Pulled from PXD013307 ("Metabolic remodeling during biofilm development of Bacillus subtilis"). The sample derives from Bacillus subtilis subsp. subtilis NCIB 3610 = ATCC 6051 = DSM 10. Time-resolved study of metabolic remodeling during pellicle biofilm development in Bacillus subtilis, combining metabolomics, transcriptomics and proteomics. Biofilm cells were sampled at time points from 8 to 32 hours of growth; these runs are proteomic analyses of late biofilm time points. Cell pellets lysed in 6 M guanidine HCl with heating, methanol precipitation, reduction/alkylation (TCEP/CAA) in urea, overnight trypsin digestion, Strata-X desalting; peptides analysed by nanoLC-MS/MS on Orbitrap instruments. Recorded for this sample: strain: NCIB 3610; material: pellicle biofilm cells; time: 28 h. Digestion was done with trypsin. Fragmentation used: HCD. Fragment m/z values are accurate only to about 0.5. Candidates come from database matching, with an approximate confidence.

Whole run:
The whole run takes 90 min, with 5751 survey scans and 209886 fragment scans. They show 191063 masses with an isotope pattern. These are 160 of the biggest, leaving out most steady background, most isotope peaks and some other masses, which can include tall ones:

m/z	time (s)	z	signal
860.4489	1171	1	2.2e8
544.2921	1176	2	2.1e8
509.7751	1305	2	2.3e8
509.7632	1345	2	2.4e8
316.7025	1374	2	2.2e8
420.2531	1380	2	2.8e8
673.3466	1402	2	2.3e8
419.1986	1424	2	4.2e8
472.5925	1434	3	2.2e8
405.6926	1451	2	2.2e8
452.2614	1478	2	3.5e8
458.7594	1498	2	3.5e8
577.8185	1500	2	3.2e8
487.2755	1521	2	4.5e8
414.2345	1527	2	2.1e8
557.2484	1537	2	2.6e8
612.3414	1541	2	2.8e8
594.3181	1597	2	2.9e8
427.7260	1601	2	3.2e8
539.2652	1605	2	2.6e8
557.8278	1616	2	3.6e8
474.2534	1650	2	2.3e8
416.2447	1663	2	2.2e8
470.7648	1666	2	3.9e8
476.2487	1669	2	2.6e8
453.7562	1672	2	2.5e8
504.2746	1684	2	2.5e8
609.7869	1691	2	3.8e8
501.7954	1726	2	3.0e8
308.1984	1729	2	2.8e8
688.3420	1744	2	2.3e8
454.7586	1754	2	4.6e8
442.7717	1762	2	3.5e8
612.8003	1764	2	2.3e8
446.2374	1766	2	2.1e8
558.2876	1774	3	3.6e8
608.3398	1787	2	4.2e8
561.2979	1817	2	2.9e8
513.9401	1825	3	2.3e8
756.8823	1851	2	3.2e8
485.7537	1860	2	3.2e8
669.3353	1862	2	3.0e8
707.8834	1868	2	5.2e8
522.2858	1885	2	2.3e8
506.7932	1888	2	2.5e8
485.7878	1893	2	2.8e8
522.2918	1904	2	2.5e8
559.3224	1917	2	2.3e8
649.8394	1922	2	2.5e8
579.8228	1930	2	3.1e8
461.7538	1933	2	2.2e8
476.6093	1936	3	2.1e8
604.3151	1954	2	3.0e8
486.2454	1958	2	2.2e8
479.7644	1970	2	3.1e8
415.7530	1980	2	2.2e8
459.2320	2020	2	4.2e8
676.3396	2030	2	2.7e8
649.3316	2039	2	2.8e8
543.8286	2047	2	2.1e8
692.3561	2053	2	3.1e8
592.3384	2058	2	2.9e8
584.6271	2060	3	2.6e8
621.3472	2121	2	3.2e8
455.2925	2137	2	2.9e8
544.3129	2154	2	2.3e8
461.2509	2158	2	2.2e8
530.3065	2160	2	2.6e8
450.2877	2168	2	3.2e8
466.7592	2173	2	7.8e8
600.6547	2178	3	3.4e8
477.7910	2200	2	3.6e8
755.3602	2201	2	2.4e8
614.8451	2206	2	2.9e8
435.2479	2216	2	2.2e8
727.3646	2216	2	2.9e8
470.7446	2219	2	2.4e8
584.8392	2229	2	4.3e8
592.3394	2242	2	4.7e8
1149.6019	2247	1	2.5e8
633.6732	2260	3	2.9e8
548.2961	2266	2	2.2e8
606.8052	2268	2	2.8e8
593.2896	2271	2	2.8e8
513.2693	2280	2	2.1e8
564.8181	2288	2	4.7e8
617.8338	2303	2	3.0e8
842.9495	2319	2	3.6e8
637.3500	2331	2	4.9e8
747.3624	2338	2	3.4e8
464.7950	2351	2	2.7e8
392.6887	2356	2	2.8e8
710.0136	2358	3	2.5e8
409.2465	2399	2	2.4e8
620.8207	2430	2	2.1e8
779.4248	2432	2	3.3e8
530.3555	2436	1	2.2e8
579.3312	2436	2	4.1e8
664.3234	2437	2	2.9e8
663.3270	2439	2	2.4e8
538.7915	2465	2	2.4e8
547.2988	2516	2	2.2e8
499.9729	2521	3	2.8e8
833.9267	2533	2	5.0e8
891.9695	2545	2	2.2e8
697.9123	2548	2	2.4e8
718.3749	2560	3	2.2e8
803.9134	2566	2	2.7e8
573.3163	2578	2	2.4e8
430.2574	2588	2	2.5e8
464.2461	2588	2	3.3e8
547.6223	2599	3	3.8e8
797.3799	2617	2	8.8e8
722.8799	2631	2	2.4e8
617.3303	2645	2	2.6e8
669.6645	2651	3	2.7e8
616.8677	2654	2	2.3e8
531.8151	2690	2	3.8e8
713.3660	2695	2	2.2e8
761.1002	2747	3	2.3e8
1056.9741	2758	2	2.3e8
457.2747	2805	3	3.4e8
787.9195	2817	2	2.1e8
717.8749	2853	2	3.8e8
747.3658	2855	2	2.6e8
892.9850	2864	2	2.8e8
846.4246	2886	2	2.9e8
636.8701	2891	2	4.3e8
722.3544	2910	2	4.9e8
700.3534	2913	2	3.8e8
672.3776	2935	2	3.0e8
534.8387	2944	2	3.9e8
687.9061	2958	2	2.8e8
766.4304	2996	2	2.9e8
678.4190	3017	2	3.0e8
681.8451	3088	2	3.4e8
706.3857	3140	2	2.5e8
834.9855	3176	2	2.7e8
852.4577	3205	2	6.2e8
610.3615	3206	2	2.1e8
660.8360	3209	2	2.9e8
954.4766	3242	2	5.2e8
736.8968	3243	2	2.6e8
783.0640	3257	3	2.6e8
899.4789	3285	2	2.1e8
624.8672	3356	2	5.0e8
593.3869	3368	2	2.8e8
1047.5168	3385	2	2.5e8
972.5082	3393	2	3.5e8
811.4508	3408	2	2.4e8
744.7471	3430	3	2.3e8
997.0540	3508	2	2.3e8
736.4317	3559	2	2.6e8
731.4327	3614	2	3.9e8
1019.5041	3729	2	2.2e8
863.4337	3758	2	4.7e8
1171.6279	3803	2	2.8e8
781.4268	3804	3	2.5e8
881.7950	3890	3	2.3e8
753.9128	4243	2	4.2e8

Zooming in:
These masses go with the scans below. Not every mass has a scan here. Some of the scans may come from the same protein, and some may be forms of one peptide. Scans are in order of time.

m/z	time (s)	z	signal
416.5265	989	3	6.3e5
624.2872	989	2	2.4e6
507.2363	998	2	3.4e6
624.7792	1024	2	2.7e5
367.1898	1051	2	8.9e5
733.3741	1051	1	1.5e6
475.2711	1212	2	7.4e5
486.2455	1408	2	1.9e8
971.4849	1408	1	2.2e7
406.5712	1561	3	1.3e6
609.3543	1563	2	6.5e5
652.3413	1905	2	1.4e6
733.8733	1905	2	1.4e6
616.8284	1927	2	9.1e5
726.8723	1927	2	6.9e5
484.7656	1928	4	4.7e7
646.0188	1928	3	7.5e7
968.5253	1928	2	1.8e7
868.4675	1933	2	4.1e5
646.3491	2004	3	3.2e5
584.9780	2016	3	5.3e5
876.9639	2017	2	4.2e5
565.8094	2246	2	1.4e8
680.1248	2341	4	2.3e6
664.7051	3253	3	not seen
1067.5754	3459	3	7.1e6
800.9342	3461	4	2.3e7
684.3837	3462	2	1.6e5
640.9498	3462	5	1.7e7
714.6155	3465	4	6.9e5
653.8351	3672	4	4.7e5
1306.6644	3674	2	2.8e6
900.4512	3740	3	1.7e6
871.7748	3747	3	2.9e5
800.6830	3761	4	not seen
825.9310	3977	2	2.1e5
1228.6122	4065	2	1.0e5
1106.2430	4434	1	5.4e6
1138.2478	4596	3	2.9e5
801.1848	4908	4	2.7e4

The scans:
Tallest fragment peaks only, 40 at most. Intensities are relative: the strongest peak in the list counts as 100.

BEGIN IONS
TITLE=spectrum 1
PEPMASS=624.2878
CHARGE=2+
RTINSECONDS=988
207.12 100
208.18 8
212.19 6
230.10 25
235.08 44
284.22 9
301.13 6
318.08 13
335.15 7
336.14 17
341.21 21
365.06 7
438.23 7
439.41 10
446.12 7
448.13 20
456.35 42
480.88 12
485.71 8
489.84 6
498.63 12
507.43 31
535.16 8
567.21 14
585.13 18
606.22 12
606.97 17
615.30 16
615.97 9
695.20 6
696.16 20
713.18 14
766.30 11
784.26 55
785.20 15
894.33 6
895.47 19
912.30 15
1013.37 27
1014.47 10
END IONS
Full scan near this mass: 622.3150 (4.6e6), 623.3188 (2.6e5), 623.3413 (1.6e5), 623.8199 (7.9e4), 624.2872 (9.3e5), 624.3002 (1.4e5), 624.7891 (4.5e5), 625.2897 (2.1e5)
Labelled peaks:
207.12  a2
784.26  y7
235.08  b2
456.35  y4
507.43  y9++
1013.37  y9
341.21  y3
696.16  y6-NH3
585.13  y5
336.14  b3
615.30  precursor-H2O++
912.30  y8
785.20  y7 iso1
713.18  y6
567.21  y5-H2O
318.08  b3-H2O
766.30  y7-H2O
1014.47  y9 iso1
284.22  y2
535.16  b5
446.12  b4-H2O
438.23  y4-H2O
695.20  y6-H2O
894.33  y8-H2O
Best candidate: SFTQAQEDGHK
Confidence: 99%
Protein: Ketol-acid reductoisomerase (NADP(+)) (ilvC, P37253)

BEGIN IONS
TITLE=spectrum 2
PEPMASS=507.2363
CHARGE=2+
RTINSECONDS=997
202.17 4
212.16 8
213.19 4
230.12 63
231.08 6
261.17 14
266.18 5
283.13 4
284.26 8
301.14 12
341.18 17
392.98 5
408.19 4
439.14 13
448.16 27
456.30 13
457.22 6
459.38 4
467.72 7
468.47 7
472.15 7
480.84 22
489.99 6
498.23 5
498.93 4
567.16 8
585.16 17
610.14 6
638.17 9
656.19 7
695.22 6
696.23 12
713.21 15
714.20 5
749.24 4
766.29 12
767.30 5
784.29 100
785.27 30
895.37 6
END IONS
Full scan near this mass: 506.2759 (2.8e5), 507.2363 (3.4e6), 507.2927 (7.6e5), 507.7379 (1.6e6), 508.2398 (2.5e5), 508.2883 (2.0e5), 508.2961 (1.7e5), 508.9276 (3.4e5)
Against scan 1, the neutral mass is about 234.10 Da lighter. Recurring here: scan 1's y3, y4, y5 and y7. Moved by the same mass: that scan's b5 to 301.14 (b3 here).
Labelled peaks:
784.29  y7
230.12  b2
785.27  y7 iso1
341.18  y3
585.16  y5
713.21  y6 or b7-NH3
439.14  y4-NH3
456.30  y4
696.23  y6-NH3
301.14  b3
766.29  y7-H2O
567.16  y5-H2O
284.26  y2 or b3-NH3
212.16  b2-H2O
656.19  b6-NH3
895.37  y8-NH3
695.22  y6-H2O
266.18  y2-H2O
498.23  precursor-H2O++
202.17  a2
283.13  b3-H2O
Best candidate: TQAQEDGHK
Confidence: 99%
Protein: Ketol-acid reductoisomerase (NADP(+)) (ilvC, P37253)

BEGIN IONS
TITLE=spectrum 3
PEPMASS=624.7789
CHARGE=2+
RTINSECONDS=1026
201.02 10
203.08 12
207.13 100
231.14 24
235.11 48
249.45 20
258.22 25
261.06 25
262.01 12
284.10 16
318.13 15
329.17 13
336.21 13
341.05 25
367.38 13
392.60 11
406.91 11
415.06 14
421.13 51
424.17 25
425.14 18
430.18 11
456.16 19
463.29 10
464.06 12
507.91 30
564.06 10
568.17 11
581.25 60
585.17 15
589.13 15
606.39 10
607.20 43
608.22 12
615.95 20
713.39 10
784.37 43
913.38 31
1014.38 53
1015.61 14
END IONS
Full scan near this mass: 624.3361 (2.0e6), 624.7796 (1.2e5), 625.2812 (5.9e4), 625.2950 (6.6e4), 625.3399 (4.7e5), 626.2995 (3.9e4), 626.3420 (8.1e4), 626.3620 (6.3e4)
Compared with scan 1, the neutral mass is about 0.98 Da heavier. Shared peaks include that scan's b3, y2, y3, y4, y5, y6, y7 and y9++.
Labelled peaks:
207.13  a2
581.25  y10++
1014.38  y9
235.11  b2
784.37  y7
913.38  y8
507.91  y9++
341.05  y3
615.95  precursor-H2O++
456.16  y4
284.10  y2
585.17  y5
318.13  b3-H2O
336.21  b3
568.17  y5-NH3
392.60  y7++
713.39  y6
Best candidate: SFTQ[+0.9840]AQEDGHK
Confidence: 99%
Protein: Ketol-acid reductoisomerase (NADP(+)) (ilvC, P37253)

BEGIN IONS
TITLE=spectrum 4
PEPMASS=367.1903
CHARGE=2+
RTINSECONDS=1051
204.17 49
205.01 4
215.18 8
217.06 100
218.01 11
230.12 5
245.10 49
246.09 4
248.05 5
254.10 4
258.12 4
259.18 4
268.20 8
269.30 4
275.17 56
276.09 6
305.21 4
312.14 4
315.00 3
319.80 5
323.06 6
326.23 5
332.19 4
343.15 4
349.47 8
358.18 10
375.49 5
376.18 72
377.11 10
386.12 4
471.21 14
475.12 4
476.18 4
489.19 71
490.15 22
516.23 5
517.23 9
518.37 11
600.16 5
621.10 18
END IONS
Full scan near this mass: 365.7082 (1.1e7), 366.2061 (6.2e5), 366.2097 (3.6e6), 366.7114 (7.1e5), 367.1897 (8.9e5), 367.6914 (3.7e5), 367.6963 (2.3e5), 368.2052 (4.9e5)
Labelled peaks:
217.06  a2
376.18  y4
489.19  y5
275.17  y3
204.17  y2
245.10  b2
490.15  y5 iso1
471.21  y5-H2O
377.11  y4 iso1
258.12  y3-NH3
Best candidate: DELTAGK
Confidence: 99%
Protein: Ketol-acid reductoisomerase (NADP(+)) (ilvC, P37253)

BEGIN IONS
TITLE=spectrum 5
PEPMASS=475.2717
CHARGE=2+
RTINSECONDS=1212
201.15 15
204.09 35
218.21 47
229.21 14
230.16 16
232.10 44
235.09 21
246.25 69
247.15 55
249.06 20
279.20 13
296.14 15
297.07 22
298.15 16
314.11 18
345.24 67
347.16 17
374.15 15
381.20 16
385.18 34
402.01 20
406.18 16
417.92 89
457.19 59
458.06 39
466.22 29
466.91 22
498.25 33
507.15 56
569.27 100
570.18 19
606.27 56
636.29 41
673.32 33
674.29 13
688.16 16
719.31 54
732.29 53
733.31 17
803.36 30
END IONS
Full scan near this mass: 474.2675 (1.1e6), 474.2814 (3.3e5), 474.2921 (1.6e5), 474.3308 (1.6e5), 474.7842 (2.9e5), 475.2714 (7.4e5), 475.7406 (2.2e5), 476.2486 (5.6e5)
Labelled peaks:
569.27  b5
417.92  y7++
732.29  b6
218.21  y2
636.29  y6
385.18  b3
498.25  b4
803.36  b7
466.22  precursor-H2O++
297.07  b2-NH3
570.18  b5 iso1
314.11  b2
733.31  b6 iso1
381.20  y3
296.14  b2-H2O
201.15  y2-NH3
Best candidate: DK[+70.0419]ALAYAK
Confidence: 90%
Protein: Ketol-acid reductoisomerase (NADP(+)) (ilvC, P37253)

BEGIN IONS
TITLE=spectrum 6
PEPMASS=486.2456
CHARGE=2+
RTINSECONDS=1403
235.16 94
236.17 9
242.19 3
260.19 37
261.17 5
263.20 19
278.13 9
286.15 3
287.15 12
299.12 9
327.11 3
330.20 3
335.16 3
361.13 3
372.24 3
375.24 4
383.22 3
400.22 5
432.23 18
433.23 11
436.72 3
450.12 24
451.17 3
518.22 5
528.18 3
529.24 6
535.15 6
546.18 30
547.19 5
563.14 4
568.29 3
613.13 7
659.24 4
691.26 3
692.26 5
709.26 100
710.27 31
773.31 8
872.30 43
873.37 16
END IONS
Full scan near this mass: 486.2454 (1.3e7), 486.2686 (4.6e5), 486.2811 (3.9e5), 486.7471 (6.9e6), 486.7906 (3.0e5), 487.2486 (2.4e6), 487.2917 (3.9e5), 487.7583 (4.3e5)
Labelled peaks:
709.26  y6
235.16  a2
872.30  y7
260.19  y2
710.27  y6 iso1
546.18  y5
263.20  b2
432.23  y4
873.37  y7 iso1
529.24  y5-NH3
547.19  y5 iso1
692.26  y6-NH3
375.24  y3
242.19  y2-H2O
528.18  y5-H2O
691.26  y6-H2O
436.72  y7++
Best candidate: VYYNGDIK
Confidence: 99%
Protein: Ketol-acid reductoisomerase (NADP(+)) (ilvC, P37253)

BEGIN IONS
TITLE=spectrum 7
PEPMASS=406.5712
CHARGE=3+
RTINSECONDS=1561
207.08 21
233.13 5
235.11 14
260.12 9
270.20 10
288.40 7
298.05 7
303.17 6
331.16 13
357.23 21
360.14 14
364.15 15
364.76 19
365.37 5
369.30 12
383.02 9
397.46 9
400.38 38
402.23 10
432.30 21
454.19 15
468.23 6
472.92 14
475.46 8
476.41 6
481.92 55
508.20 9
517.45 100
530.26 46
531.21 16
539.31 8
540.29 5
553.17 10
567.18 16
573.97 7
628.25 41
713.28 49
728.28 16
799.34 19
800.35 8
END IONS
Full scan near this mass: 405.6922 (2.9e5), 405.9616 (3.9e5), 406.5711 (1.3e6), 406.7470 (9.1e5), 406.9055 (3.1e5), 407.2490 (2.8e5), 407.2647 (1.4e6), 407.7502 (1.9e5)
Labelled peaks:
517.45  y10++
481.92  y9++
530.26  y6
400.38  y8++
799.34  y8
531.21  y6 iso1
728.28  y7
360.14  y4
383.02  y11+++
800.35  y8 iso1
573.97  y11++
303.17  y3
Best candidate: ALAYAK[+70.0419]GIGGAR
Confidence: 90%
Protein: Ketol-acid reductoisomerase (NADP(+)) (ilvC, P37253)

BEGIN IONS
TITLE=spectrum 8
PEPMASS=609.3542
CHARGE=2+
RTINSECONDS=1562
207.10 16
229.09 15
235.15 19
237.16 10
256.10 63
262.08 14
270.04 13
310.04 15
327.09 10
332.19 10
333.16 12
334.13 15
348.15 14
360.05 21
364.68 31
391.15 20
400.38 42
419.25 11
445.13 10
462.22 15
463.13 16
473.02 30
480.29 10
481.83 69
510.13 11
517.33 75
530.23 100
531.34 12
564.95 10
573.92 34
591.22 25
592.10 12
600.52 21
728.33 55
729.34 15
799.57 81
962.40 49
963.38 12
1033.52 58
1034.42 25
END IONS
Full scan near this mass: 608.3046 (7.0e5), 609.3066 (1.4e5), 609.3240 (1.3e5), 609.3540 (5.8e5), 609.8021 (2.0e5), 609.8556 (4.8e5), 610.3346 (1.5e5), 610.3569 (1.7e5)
The same neutral mass as scan 7, at another charge and at about the same time. The peaks in common include that scan's y4, y6, y7, y8, y8++, y9++, y10++ and y11++.
Labelled peaks:
530.23  y6
799.57  y8
517.33  y10++
481.83  y9++
256.10  b3
1033.52  y10
728.33  y7
962.40  y9
400.38  y8++
573.92  y11++
364.68  y7++
1034.42  y10 iso1
360.05  y4
600.52  precursor-H2O++
391.15  a4
729.34  y7 iso1
229.09  y2-NH3
462.22  a5
963.38  y9 iso1
531.34  y6 iso1
419.25  b4
Best candidate: ALAYAK[+70.0419]GIGGAR
Confidence: 50%
Protein: Ketol-acid reductoisomerase (NADP(+)) (ilvC, P37253), if the peptide is right

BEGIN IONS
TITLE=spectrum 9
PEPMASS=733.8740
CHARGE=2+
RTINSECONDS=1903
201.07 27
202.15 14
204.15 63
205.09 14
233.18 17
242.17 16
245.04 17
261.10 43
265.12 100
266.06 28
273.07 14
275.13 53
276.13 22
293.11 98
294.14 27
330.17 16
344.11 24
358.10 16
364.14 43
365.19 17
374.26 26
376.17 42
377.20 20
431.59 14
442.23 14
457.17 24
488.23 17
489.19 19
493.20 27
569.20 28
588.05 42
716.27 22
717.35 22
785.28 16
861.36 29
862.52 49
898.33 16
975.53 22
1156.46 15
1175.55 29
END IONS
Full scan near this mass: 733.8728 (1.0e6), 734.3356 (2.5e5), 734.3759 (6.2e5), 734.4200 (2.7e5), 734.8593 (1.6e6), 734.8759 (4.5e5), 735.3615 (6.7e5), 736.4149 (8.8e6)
Against scan 4, this peptide measures about 733.37 Da heavier. Shared peaks include scan 4's y2, y3, y4 and y5.
Labelled peaks:
265.12  a2
293.11  b2
204.15  y2
275.13  y3
364.14  b3
376.17  y4
588.05  y11++
1175.55  b10-NH3
861.36  y8
493.20  b4
717.35  b6-NH3
716.27  b6-H2O or y7-NH3
489.19  y5
488.23  y9++
358.10  y4-H2O or y7-H2O++
Best candidate: YEAEIKDELTAGK
Confidence: 99%
Protein: Ketol-acid reductoisomerase (NADP(+)) (ilvC, P37253)

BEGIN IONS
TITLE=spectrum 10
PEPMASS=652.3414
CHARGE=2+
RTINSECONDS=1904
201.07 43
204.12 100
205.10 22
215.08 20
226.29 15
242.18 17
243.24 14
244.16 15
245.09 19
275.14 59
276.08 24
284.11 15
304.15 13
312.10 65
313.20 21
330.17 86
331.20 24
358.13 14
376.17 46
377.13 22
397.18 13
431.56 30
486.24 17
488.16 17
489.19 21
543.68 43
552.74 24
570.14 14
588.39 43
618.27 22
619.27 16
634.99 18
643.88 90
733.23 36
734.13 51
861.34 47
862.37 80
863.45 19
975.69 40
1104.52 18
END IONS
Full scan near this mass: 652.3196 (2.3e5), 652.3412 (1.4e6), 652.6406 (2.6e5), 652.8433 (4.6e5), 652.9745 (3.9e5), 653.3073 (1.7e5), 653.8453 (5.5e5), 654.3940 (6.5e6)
Against scan 9, the neutral mass is about 163.07 Da lighter. The two peak together, so the shorter may have broken off the longer in the ion source. Shared peaks include that scan's y2, y3, y4, y5 and y8. Shifted by that mass: that scan's b3 to 201.07 (b2 here), b4 to 330.17 (b3 here).
Labelled peaks:
204.12  y2
330.17  b3
312.10  b3-H2O
275.14  y3
861.34  y8
376.17  y4
201.07  b2
733.23  y7
431.56  y8++
552.74  y10++
618.27  y6
489.19  y5
358.13  y4-H2O or y7-H2O++
Best candidate: EAEIKDELTAGK
Confidence: 99%
Protein: Ketol-acid reductoisomerase (NADP(+)) (ilvC, P37253)

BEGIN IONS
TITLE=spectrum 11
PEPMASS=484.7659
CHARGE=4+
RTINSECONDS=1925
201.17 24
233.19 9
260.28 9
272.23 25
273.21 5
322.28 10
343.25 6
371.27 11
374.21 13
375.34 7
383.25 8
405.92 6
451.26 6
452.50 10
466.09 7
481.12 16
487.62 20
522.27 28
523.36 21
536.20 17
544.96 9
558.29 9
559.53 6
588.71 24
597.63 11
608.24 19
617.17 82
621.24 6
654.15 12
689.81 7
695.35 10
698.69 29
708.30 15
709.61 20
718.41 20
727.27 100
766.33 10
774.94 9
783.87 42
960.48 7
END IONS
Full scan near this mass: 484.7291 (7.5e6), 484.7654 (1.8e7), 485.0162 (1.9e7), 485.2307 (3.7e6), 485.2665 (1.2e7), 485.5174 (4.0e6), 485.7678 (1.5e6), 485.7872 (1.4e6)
Labelled peaks:
727.27  y14++
617.17  y12++
783.87  y15++
698.69  y13++
272.23  b3
588.71  y11++
201.17  b2
481.12  y9++
374.21  y3
597.63  b18+++
371.27  b4
695.35  y6
766.33  y7
452.50  y8++
260.28  y2
544.96  y10++
558.29  y5
960.48  y9
621.24  b13++
343.25  a4
Best candidate: TVAVIGYGSQGHAHALNLK
Confidence: 99%
Protein: Ketol-acid reductoisomerase (NADP(+)) (ilvC, P37253)

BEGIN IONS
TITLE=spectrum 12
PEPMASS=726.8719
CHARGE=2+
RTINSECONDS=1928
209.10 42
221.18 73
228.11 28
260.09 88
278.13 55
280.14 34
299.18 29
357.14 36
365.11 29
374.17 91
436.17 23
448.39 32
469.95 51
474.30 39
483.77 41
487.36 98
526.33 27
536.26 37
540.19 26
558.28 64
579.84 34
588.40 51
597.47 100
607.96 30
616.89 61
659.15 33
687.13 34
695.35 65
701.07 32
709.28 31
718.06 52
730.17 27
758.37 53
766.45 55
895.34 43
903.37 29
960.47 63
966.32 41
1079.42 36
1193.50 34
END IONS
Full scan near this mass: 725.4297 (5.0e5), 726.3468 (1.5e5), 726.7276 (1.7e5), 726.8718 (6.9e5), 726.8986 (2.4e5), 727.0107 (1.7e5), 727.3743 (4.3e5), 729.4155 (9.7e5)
Compared with scan 11, this peptide measures about 483.31 Da lighter. The two peak together, so the shorter may have broken off the longer in the ion source. The peaks in common include scan 11's y2, y3, y5, y6, y7, y9, y11++ and y12++.
Labelled peaks:
487.36  y4
374.17  y3
260.09  y2
221.18  b2
695.35  y6
558.28  y5
960.47  y9
616.89  y12++
766.45  y7
278.13  b3
758.37  b8
718.06  precursor-H2O++
588.40  y11++
895.34  b9
966.32  b10
483.77  b10++
1079.42  b11
687.13  b7
1193.50  b12
365.11  b4
903.37  y8
730.17  a8
540.19  y5-H2O or b11++
Best candidate: GYGSQGHAHALNLK
Confidence: 99%
Protein: Ketol-acid reductoisomerase (NADP(+)) (ilvC, P37253)

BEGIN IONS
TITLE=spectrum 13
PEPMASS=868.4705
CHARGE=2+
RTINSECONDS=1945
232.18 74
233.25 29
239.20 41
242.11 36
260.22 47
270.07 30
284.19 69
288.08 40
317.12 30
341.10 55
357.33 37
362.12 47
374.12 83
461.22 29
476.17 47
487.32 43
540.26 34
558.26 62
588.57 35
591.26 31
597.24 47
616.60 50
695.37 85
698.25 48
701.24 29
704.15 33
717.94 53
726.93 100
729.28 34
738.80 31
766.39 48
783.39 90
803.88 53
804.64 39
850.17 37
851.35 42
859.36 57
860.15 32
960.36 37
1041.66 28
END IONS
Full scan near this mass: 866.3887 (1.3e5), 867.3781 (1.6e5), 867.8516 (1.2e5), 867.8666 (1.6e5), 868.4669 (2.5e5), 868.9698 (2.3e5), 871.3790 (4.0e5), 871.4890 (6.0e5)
Relative to scan 11, the neutral mass is about 200.11 Da lighter. Shared peaks include scan 11's y5, y6, y7, y9, y11++, y13++, y14++ and y15++.
Labelled peaks:
726.93  y14++
783.39  y15++
695.37  y6
374.12  y3
284.19  b3
558.26  y5
859.36  precursor-H2O++
341.10  b4
698.25  y13++
766.39  y7
260.22  y2
487.32  y4
960.36  y9
242.11  y2-H2O
588.57  y11++
540.26  y5-H2O
1041.66  b11
Best candidate: AVIGYGSQGHAHALNLK
Confidence: 99%
Protein: Ketol-acid reductoisomerase (NADP(+)) (ilvC, P37253)

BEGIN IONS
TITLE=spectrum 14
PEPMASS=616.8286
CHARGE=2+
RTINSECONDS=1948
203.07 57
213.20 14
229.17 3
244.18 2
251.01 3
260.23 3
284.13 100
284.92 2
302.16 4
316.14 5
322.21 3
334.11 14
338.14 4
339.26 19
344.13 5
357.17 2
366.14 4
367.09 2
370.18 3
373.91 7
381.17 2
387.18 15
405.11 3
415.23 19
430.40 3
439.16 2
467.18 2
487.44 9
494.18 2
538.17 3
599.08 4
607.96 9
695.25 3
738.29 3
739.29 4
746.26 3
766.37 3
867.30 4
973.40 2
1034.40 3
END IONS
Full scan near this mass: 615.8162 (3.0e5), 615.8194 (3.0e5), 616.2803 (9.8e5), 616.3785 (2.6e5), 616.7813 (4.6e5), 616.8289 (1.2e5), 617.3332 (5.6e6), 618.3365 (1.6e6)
Compared with scan 12, the neutral mass is about 220.09 Da lighter. The two peak together, so the shorter may have broken off the longer in the ion source. Shared peaks include that scan's y2, y4 and y7. Moved by the same mass: scan 12's b7 to 467.18 (b5 here), b8 to 538.17 (b6 here), b10 to 746.26 (b8 here), b12 to 973.40 (b10 here).
Labelled peaks:
487.44  y4
607.96  precursor-H2O++
302.16  a4
260.23  y2
746.26  b8
538.17  b6
766.37  y7
973.40  b10
439.16  a5
357.17  y3-NH3
467.18  b5
Best candidate: GSQGHAHALNLK
Confidence: 99%
Protein: Ketol-acid reductoisomerase (NADP(+)) (ilvC, P37253)

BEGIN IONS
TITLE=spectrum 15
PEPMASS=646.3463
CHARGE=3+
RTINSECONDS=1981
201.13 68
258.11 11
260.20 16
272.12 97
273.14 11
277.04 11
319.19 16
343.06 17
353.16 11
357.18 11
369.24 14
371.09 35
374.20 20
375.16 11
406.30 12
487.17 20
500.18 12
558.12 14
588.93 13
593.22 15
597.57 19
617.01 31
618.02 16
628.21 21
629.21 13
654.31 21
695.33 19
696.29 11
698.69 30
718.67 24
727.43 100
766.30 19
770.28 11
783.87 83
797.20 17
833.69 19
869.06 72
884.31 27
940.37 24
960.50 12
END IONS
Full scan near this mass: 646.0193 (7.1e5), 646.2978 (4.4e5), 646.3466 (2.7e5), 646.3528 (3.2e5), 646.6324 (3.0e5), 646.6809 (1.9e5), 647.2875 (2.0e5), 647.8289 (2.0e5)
Against scan 11, the neutral mass is about 0.98 Da heavier. Recurring here: scan 11's y6, y7, y9, y11++, y12++, y13++, y14++ and y15++.
Labelled peaks:
727.43  y14++
272.12  b3
783.87  y15++
869.06  y17++
201.13  b2
371.09  b4
617.01  y12++
698.69  y13++
487.17  y4
374.20  y3
833.69  y16++
766.30  y7
695.33  y6
260.20  y2
558.12  y5
588.93  y11++
960.50  y9
353.16  b4-H2O
696.29  y6 iso1
357.18  y3-NH3
Best candidate: TVAVIGYGSQ[+0.9840]GHAHALNLK
Confidence: 90%
Protein: Ketol-acid reductoisomerase (NADP(+)) (ilvC, P37253)

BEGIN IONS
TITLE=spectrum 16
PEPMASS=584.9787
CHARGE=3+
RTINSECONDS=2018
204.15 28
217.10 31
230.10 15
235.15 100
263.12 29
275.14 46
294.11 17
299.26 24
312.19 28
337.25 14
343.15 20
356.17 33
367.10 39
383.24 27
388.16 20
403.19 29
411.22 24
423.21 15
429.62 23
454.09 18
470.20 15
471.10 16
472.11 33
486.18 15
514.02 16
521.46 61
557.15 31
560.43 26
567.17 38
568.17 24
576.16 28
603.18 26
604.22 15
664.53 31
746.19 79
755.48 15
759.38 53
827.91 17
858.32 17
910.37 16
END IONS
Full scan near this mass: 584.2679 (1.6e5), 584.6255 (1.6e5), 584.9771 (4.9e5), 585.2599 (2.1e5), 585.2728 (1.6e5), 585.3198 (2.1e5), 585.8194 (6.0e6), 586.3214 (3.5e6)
Labelled peaks: no ion series assigned
Best candidate: unassigned

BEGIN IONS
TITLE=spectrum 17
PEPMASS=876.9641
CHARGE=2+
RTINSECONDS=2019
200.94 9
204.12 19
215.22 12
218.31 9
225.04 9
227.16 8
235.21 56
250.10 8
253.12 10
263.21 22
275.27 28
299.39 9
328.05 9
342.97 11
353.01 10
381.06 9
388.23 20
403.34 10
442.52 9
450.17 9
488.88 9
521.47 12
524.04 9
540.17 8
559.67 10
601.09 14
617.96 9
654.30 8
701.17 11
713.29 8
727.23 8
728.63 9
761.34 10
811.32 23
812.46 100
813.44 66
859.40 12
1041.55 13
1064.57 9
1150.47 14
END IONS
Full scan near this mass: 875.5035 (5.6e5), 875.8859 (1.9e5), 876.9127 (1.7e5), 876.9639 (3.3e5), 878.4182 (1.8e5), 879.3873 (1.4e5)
Labelled peaks:
235.21  a2
275.27  y3
263.21  b2
388.23  y4
204.12  y2
1041.55  y9
521.47  y9++
540.17  b4
713.29  y7-NH3
Best candidate: VYYNGDIK[+70.0419]ENVLAGK
Confidence: 90%
Protein: Ketol-acid reductoisomerase (NADP(+)) (ilvC, P37253)

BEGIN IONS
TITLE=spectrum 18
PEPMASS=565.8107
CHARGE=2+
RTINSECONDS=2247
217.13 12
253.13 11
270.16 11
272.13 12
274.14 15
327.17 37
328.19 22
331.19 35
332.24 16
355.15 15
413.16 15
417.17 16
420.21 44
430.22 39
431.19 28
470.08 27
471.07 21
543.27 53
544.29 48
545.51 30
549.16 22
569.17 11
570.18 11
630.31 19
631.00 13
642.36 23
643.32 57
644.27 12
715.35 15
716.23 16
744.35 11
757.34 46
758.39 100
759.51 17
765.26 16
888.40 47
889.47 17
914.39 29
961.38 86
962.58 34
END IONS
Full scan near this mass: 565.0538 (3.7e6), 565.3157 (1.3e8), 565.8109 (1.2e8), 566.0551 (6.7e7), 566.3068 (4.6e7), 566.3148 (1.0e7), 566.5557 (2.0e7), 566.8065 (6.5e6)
Labelled peaks:
543.27  y5
757.34  y7
430.22  y4
331.19  y3
470.08  b5-H2O
642.36  y6
355.15  b4-H2O
413.16  y4-NH3
274.14  y2 or b3
217.13  b2
272.13  y5++
569.17  b6-H2O
Best candidate: ESGVDVIVGVR via the M+1 peak
Confidence: 60%
Protein: Ketol-acid reductoisomerase (NADP(+)) (ilvC, P37253), if the peptide is right

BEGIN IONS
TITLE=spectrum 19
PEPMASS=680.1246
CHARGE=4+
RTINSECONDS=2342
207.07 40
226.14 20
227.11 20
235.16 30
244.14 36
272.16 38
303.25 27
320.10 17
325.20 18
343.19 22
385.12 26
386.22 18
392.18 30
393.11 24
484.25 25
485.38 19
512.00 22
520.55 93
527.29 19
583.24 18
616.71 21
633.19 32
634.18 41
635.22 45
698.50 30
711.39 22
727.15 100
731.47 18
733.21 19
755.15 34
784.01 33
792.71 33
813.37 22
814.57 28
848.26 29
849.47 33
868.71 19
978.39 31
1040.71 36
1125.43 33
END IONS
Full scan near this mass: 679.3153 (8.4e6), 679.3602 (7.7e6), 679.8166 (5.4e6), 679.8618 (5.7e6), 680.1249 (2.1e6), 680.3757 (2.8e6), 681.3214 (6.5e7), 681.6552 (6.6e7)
Labelled peaks: no ion series assigned
Best candidate: unassigned

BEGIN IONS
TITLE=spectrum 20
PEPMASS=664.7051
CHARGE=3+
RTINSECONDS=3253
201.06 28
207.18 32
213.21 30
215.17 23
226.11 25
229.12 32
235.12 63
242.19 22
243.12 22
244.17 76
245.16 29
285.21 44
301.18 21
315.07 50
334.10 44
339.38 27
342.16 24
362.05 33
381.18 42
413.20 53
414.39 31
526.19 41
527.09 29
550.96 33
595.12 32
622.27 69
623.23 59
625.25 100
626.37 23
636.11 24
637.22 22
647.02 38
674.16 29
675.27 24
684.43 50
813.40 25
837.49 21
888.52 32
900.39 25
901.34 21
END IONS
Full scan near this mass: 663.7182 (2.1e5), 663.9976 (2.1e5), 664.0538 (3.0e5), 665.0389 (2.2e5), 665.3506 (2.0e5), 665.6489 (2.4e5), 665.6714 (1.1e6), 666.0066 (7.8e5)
Labelled peaks:
625.25  b5
244.17  y2
413.20  b3
315.07  y3
684.43  y13++
285.21  b2
526.19  b4
888.52  y8
207.18  b3++
674.16  y6
226.11  y2-H2O
636.11  y12++
626.37  b5 iso1
Best candidate: FHQIVPPADVDVFLVAPK
Confidence: 99%
Protein: Ketol-acid reductoisomerase (NADP(+)) (ilvC, P37253)

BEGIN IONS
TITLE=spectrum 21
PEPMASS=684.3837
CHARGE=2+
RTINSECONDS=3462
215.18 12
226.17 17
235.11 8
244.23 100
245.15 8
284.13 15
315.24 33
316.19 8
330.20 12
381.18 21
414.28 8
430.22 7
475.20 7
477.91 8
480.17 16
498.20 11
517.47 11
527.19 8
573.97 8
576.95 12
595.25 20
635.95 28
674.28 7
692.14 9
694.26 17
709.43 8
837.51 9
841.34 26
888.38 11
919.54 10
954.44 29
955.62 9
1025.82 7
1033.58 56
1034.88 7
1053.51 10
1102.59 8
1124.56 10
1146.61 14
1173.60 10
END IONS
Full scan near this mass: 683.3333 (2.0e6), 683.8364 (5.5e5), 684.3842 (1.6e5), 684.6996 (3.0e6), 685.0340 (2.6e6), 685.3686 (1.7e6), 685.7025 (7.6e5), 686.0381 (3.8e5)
Compared with scan 20, the neutral mass is about 624.34 Da lighter. The peaks in common include scan 20's y2, y3, y6, y8 and y12++.
Labelled peaks:
244.23  y2
315.24  y3
954.44  b9
635.95  y12++
841.34  b8
381.18  b4
595.25  b6
226.17  y2-H2O
694.26  b7
480.17  b5
888.38  y8
1124.56  b11
1053.51  b10
1173.60  y11
955.62  b9 iso1
414.28  y4
1102.59  y10
527.19  y5
674.28  y6
Best candidate: PPADVDVFLVAPK
Confidence: 99%
Protein: Ketol-acid reductoisomerase (NADP(+)) (ilvC, P37253)

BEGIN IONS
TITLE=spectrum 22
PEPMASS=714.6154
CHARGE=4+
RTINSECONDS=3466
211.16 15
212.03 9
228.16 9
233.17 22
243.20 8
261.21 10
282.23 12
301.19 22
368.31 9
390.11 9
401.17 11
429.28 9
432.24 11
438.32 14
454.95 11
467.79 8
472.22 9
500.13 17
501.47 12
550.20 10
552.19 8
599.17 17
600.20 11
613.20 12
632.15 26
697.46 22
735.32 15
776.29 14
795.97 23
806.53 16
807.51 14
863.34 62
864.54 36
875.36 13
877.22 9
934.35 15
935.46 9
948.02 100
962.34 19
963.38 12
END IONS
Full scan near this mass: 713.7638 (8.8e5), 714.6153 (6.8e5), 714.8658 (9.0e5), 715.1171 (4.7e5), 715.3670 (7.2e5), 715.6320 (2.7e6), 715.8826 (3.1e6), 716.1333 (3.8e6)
Labelled peaks:
863.34  b8 or y15++
962.34  b9
211.16  b3++
735.32  b6
438.32  y8++
776.29  y7
875.36  y8
963.38  b9 iso1
432.24  b8++
401.17  y3-NH3
550.20  b4
368.31  b6++
472.22  y4-NH3
Best candidate: RTYEQGAGVPALFAIYQDVTGEARDK
Confidence: 90%
Protein: Ketol-acid reductoisomerase (NADP(+)) (ilvC, P37253)

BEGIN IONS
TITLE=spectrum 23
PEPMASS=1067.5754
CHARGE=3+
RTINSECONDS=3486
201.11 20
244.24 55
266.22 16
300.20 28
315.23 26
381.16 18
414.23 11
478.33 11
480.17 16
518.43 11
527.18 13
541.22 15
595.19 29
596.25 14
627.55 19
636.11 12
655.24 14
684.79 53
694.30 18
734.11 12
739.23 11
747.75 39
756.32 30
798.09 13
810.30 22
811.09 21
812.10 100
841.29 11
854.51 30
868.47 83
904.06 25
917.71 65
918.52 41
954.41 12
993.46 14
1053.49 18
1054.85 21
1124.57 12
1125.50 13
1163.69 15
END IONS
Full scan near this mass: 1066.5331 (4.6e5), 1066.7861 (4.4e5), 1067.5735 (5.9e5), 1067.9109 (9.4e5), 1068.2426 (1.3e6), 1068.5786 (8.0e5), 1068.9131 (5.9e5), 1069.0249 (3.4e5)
Relative to scan 20, the neutral mass is about 1208.61 Da heavier. The peaks in common include scan 20's y2, y3, y12++ and y13++.
Labelled peaks:
917.71  b16++
244.24  y2
684.79  y13++
747.75  b13++
854.51  y16++
300.20  b3
315.23  y3
810.30  b22+++
201.11  b2
694.30  b7-H2O
655.24  b6
527.18  y5
636.11  y12++
734.11  y14++
414.23  y4
518.43  b5
Best candidate: SLVFAHGFNVHFHQIVPPADVDVFLVAPK
Confidence: 90%
Protein: Ketol-acid reductoisomerase (NADP(+)) (ilvC, P37253)

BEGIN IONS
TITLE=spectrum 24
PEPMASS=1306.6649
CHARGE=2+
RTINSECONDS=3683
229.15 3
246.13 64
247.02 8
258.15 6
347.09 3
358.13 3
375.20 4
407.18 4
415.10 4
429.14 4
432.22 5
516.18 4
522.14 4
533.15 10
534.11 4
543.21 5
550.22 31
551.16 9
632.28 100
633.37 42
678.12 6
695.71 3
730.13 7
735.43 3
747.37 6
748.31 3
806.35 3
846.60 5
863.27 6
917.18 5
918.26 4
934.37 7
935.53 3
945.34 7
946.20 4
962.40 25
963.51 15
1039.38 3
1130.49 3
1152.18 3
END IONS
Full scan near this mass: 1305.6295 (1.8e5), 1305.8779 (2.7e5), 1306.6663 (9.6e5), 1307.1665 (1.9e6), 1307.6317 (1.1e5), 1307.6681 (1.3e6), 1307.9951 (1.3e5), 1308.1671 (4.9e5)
Against scan 22, the neutral mass is about 243.12 Da lighter. Recurring here: that scan's b4, b6 and b9. Moved by the same mass: scan 22's y8 to 632.28 (y6 here).
Labelled peaks:
632.28  y6
246.13  y2
633.37  y6 iso1
550.22  b4
962.40  b9
963.51  b9 iso1
533.15  b4-NH3 or y5
551.16  b4 iso1
934.37  a9
945.34  b9-NH3
747.37  y7
258.15  b2
863.27  b8
432.22  y4
375.20  y3
516.18  y5-NH3
415.10  y4-NH3
946.20  b9-NH3 iso1
522.14  a4
229.15  y2-NH3
748.31  y7 iso1
1130.49  b11
358.13  y3-NH3
806.35  b7
735.43  b6
Best candidate: RTYEQGAGVPALFAIYQDVTGEAR
Confidence: 99%
Protein: Ketol-acid reductoisomerase (NADP(+)) (ilvC, P37253)

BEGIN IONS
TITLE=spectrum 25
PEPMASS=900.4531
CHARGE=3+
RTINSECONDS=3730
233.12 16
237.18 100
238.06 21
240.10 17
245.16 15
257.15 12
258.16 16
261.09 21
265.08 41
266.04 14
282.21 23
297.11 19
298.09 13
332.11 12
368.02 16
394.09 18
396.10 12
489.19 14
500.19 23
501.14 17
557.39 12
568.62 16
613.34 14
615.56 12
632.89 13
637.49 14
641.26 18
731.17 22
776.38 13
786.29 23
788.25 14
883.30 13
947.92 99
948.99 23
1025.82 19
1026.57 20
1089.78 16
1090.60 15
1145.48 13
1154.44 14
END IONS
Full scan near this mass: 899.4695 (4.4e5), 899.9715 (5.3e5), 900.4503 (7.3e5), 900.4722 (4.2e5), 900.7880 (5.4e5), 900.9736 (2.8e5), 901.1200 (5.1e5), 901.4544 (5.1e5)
Labelled peaks:
237.18  a2
947.92  y17++
265.08  b2
1025.82  y19++
394.09  b3
641.26  y11++
1089.78  y21++
245.16  y4++ or y2-NH3
489.19  y4
788.25  b8-H2O
776.38  y7
Best candidate: TYEQGAGVPALFAIYQDVTGEARDK
Confidence: 90%
Protein: Ketol-acid reductoisomerase (NADP(+)) (ilvC, P37253)

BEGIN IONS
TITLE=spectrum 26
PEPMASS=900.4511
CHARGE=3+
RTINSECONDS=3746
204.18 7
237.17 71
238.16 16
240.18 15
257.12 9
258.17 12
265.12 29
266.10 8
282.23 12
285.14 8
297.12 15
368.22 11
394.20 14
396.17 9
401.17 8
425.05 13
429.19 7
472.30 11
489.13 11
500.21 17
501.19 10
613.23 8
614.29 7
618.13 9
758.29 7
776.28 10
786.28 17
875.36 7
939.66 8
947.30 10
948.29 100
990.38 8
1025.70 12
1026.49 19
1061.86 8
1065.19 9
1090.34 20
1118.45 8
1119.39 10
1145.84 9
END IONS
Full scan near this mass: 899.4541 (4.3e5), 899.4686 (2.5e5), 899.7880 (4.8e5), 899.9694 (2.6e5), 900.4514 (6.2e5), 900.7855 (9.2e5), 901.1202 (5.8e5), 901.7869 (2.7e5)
The same precursor as scan 25 and at about the same time. Recurring here: that scan's b2, b3, y4, y7 and y19++.
Labelled peaks:
237.17  a2
265.12  b2
394.20  b3
1025.70  y19++
489.13  y4
472.30  y4-NH3
947.30  y17++
776.28  y7
618.13  y5 or b12++
401.17  y3-NH3
990.38  y9
1118.45  y10
875.36  y8
758.29  y7-H2O
Best candidate: TYEQGAGVPALFAIYQDVTGEARDK
Confidence: 90%
Protein: Ketol-acid reductoisomerase (NADP(+)) (ilvC, P37253)

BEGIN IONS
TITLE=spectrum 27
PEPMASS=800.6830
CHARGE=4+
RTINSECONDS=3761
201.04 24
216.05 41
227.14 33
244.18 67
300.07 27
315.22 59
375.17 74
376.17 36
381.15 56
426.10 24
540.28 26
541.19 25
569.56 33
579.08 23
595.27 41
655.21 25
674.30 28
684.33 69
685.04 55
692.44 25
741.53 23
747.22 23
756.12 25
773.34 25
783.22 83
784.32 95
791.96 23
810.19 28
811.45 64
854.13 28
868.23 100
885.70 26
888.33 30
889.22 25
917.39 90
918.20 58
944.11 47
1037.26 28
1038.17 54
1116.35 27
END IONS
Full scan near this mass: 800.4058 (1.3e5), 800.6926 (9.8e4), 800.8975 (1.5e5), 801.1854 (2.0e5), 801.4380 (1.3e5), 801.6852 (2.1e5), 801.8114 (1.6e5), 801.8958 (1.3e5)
Labelled peaks:
868.23  b15++
917.39  b16++
244.18  y2
811.45  b14++
315.22  y3
1038.17  y28+++
888.33  y8
674.30  y6
854.13  y16++
300.07  b3
773.34  y7
655.21  b6
201.04  b2
579.08  b15+++
747.22  b13++
Best candidate: SLVFAHGFNVHFHQIVPPANVDVFLVAPK
Confidence: 99%
Protein: a variant or close relative of Ketol-acid reductoisomerase (NADP(+)) (ilvC, P37253)

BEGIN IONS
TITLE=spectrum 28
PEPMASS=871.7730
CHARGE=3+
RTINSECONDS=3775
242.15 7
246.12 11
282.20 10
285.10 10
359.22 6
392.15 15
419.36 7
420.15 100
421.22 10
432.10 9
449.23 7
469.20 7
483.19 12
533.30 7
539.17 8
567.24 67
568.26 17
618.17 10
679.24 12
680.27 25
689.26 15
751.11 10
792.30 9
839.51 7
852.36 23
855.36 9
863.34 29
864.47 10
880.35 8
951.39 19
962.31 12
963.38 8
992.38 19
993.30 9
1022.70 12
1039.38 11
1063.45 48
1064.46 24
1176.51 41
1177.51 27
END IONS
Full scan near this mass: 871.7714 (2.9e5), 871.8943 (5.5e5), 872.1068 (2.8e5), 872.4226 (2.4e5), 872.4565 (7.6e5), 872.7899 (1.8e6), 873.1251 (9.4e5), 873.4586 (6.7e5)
Labelled peaks:
863.34  b8
962.31  b9
246.12  y2
1039.38  y9
864.47  b8 iso1
432.10  y4
963.38  b9 iso1
533.30  y5
359.22  b6-H2O++
Best candidate: RTYEQGAGVPALFAIYQ[+0.9840]DVTGEAR
Confidence: 40%
Protein: Ketol-acid reductoisomerase (NADP(+)) (ilvC, P37253), if the peptide is right

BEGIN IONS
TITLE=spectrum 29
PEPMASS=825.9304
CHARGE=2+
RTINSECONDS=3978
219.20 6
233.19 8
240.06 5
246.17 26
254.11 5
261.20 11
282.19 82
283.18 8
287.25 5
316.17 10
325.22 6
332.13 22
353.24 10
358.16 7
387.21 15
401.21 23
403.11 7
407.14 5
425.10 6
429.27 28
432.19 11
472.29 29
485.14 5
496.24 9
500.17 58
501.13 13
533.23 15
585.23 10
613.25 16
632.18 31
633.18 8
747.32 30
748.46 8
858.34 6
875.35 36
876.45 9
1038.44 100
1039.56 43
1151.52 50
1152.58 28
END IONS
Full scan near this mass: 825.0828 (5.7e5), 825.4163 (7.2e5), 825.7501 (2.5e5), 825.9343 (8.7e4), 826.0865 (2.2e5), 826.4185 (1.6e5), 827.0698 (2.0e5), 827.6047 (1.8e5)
Relative to scan 24, this peptide measures about 961.47 Da lighter. The peaks in common include scan 24's y2, y4, y6 and y7.
Labelled peaks:
1038.44  y9
282.19  b3
500.17  b5
1151.52  y10
1039.56  y9 iso1
875.35  y8
632.18  y6
747.32  y7
472.29  a5
1152.58  y10 iso1
429.27  b4
246.17  y2
401.21  a4
613.25  b6
533.23  y5
501.13  b5 iso1
432.19  y4
876.45  y8 iso1
633.18  y6 iso1
358.16  y3-NH3
858.34  y8-NH3
254.11  a3
Best candidate: PALFAIYQDVTGEAR
Confidence: 99%
Protein: Ketol-acid reductoisomerase (NADP(+)) (ilvC, P37253)

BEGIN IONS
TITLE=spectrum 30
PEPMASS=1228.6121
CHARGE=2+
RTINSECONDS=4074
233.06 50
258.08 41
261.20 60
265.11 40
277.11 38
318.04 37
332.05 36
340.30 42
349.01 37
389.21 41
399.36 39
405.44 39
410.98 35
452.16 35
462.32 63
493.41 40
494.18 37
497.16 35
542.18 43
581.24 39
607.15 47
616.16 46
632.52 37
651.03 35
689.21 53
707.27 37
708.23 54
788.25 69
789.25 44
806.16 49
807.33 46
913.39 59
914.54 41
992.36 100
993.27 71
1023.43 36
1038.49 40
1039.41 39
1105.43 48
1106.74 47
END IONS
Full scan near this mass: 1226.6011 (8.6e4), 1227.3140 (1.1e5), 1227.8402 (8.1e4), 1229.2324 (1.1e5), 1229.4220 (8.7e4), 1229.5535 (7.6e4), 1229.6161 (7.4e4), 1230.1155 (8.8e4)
Labelled peaks:
788.25  b8-H2O
689.21  b7-H2O
789.25  b8-H2O iso1
265.11  b2
1038.49  y9
632.52  y6
707.27  b7
Best candidate: TYEQGAGVPALFAIYQDVTGEAR
Confidence: 60%
Protein: Ketol-acid reductoisomerase (NADP(+)) (ilvC, P37253), if the peptide is right

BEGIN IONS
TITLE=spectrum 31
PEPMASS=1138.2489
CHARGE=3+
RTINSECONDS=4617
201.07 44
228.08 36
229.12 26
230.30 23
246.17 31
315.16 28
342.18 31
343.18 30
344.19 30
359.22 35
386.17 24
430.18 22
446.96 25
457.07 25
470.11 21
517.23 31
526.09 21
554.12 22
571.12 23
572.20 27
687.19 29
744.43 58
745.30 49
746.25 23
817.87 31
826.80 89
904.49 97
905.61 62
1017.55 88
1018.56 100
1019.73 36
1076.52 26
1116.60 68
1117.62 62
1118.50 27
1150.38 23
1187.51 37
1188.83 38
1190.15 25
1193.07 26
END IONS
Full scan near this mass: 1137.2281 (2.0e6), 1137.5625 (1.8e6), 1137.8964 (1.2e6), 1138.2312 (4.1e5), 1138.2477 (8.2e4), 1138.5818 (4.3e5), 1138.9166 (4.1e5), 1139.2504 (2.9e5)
Labelled peaks:
904.49  y9
826.80  b15++
1017.55  y10
1116.60  y11
905.61  y9 iso1
744.43  y8
1187.51  y12 or b11-H2O
228.08  b3
359.22  y3
246.17  y2
517.23  y5
342.18  y3-NH3
344.19  y7++
1076.52  b10
430.18  y4
470.11  b5
Best candidate: AGVLETTFKEETETDLFGEQAVLC[+57.0215]GGLSALVK
Confidence: 90%
Protein: Ketol-acid reductoisomerase (NADP(+)) (ilvC, P37253)

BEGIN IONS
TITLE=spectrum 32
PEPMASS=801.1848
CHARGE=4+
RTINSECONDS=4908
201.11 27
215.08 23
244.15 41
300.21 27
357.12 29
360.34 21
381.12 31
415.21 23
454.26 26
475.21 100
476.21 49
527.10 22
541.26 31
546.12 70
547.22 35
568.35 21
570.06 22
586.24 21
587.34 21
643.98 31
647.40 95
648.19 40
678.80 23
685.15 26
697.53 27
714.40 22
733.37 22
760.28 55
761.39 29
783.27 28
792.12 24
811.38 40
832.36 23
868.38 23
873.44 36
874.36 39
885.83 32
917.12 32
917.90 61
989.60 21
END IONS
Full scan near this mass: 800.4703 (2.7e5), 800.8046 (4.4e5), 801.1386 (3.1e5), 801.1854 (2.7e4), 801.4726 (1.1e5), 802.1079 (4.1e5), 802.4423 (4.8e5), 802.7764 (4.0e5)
Labelled peaks:
917.90  b16++
244.15  y2
811.38  b14++
541.26  b14+++
357.12  b7++
201.11  b2
300.21  b3
678.80  b12++
868.38  b15++
527.10  y5
Best candidate: SLVFAHGFNVHFHQIVPPADVDVFLVAPK via the M+1 peak
Confidence: 35%
Could also be: SLVFAHGFNVHFHQIVPPAN[+0.9840]VDVFLVAPK via the M+1 peak (15%); SLVFAHGFN[+0.9840]VHFHQIVPPANVDVFLVAPK via the M+1 peak (10%); SLVFAHGFNVHFHQ[+0.9840]IVPPANVDVFLVAPK via the M+1 peak (5%)
Protein: Ketol-acid reductoisomerase (NADP(+)) (ilvC, P37253), if the peptide is right

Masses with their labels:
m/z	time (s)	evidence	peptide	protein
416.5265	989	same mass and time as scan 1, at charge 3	SFTQAQEDGHK	ilvC
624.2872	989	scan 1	SFTQAQEDGHK	ilvC
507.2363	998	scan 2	TQAQEDGHK	ilvC
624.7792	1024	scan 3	SFTQ[+0.9840]AQEDGHK	ilvC
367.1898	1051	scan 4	DELTAGK	ilvC
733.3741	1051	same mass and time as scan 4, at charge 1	DELTAGK	ilvC
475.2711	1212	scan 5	DK[+70.0419]ALAYAK	ilvC
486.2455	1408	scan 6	VYYNGDIK	ilvC
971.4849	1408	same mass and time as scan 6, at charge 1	VYYNGDIK	ilvC
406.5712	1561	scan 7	ALAYAK[+70.0419]GIGGAR	ilvC
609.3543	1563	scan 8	ALAYAK[+70.0419]GIGGAR (uncertain)	ilvC, if the peptide is right
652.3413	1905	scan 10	EAEIKDELTAGK	ilvC
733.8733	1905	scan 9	YEAEIKDELTAGK	ilvC
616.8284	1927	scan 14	GSQGHAHALNLK	ilvC
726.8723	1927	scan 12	GYGSQGHAHALNLK	ilvC
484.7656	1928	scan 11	TVAVIGYGSQGHAHALNLK	ilvC
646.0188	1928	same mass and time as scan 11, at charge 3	TVAVIGYGSQGHAHALNLK	ilvC
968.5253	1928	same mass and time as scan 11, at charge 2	TVAVIGYGSQGHAHALNLK	ilvC
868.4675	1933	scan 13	AVIGYGSQGHAHALNLK	ilvC
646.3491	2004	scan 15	TVAVIGYGSQ[+0.9840]GHAHALNLK	ilvC
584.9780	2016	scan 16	unknown	-
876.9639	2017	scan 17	VYYNGDIK[+70.0419]ENVLAGK	ilvC
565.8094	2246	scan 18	ESGVDVIVGVR via the M+1 peak (uncertain)	ilvC, if the peptide is right
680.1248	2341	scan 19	unknown	-
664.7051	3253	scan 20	FHQIVPPADVDVFLVAPK	ilvC
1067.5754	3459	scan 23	SLVFAHGFNVHFHQIVPPADVDVFLVAPK	ilvC
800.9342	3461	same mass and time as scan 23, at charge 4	SLVFAHGFNVHFHQIVPPADVDVFLVAPK	ilvC
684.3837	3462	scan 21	PPADVDVFLVAPK	ilvC
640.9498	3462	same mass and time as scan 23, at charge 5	SLVFAHGFNVHFHQIVPPADVDVFLVAPK	ilvC
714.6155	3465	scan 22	RTYEQGAGVPALFAIYQDVTGEARDK	ilvC
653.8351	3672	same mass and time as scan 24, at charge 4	RTYEQGAGVPALFAIYQDVTGEAR	ilvC
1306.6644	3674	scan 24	RTYEQGAGVPALFAIYQDVTGEAR	ilvC
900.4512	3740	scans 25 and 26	TYEQGAGVPALFAIYQDVTGEARDK	ilvC
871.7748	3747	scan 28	RTYEQGAGVPALFAIYQ[+0.9840]DVTGEAR (only a guess)	ilvC, if the peptide is right
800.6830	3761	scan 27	SLVFAHGFNVHFHQIVPPANVDVFLVAPK	a variant or close relative of ilvC
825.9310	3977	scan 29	PALFAIYQDVTGEAR	ilvC
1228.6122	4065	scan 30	TYEQGAGVPALFAIYQDVTGEAR (uncertain)	ilvC, if the peptide is right
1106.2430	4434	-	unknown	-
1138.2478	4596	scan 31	AGVLETTFKEETETDLFGEQAVLC[+57.0215]GGLSALVK	ilvC
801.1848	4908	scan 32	SLVFAHGFNVHFHQIVPPADVDVFLVAPK via the M+1 peak (only a guess)	ilvC, if the peptide is right

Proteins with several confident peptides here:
- Scans 1, 2, 3, 4, 5, 6, 7, 9, 10, 11, 12, 13, 14, 15, 17, 20, 21, 22, 23, 24, 25, 26, 27, 29 and 31: 22 peptides of Ketol-acid reductoisomerase (NADP(+)) (ilvC, P37253) or of its close relatives. Scans 8, 18, 28, 30 and 32 may belong here too.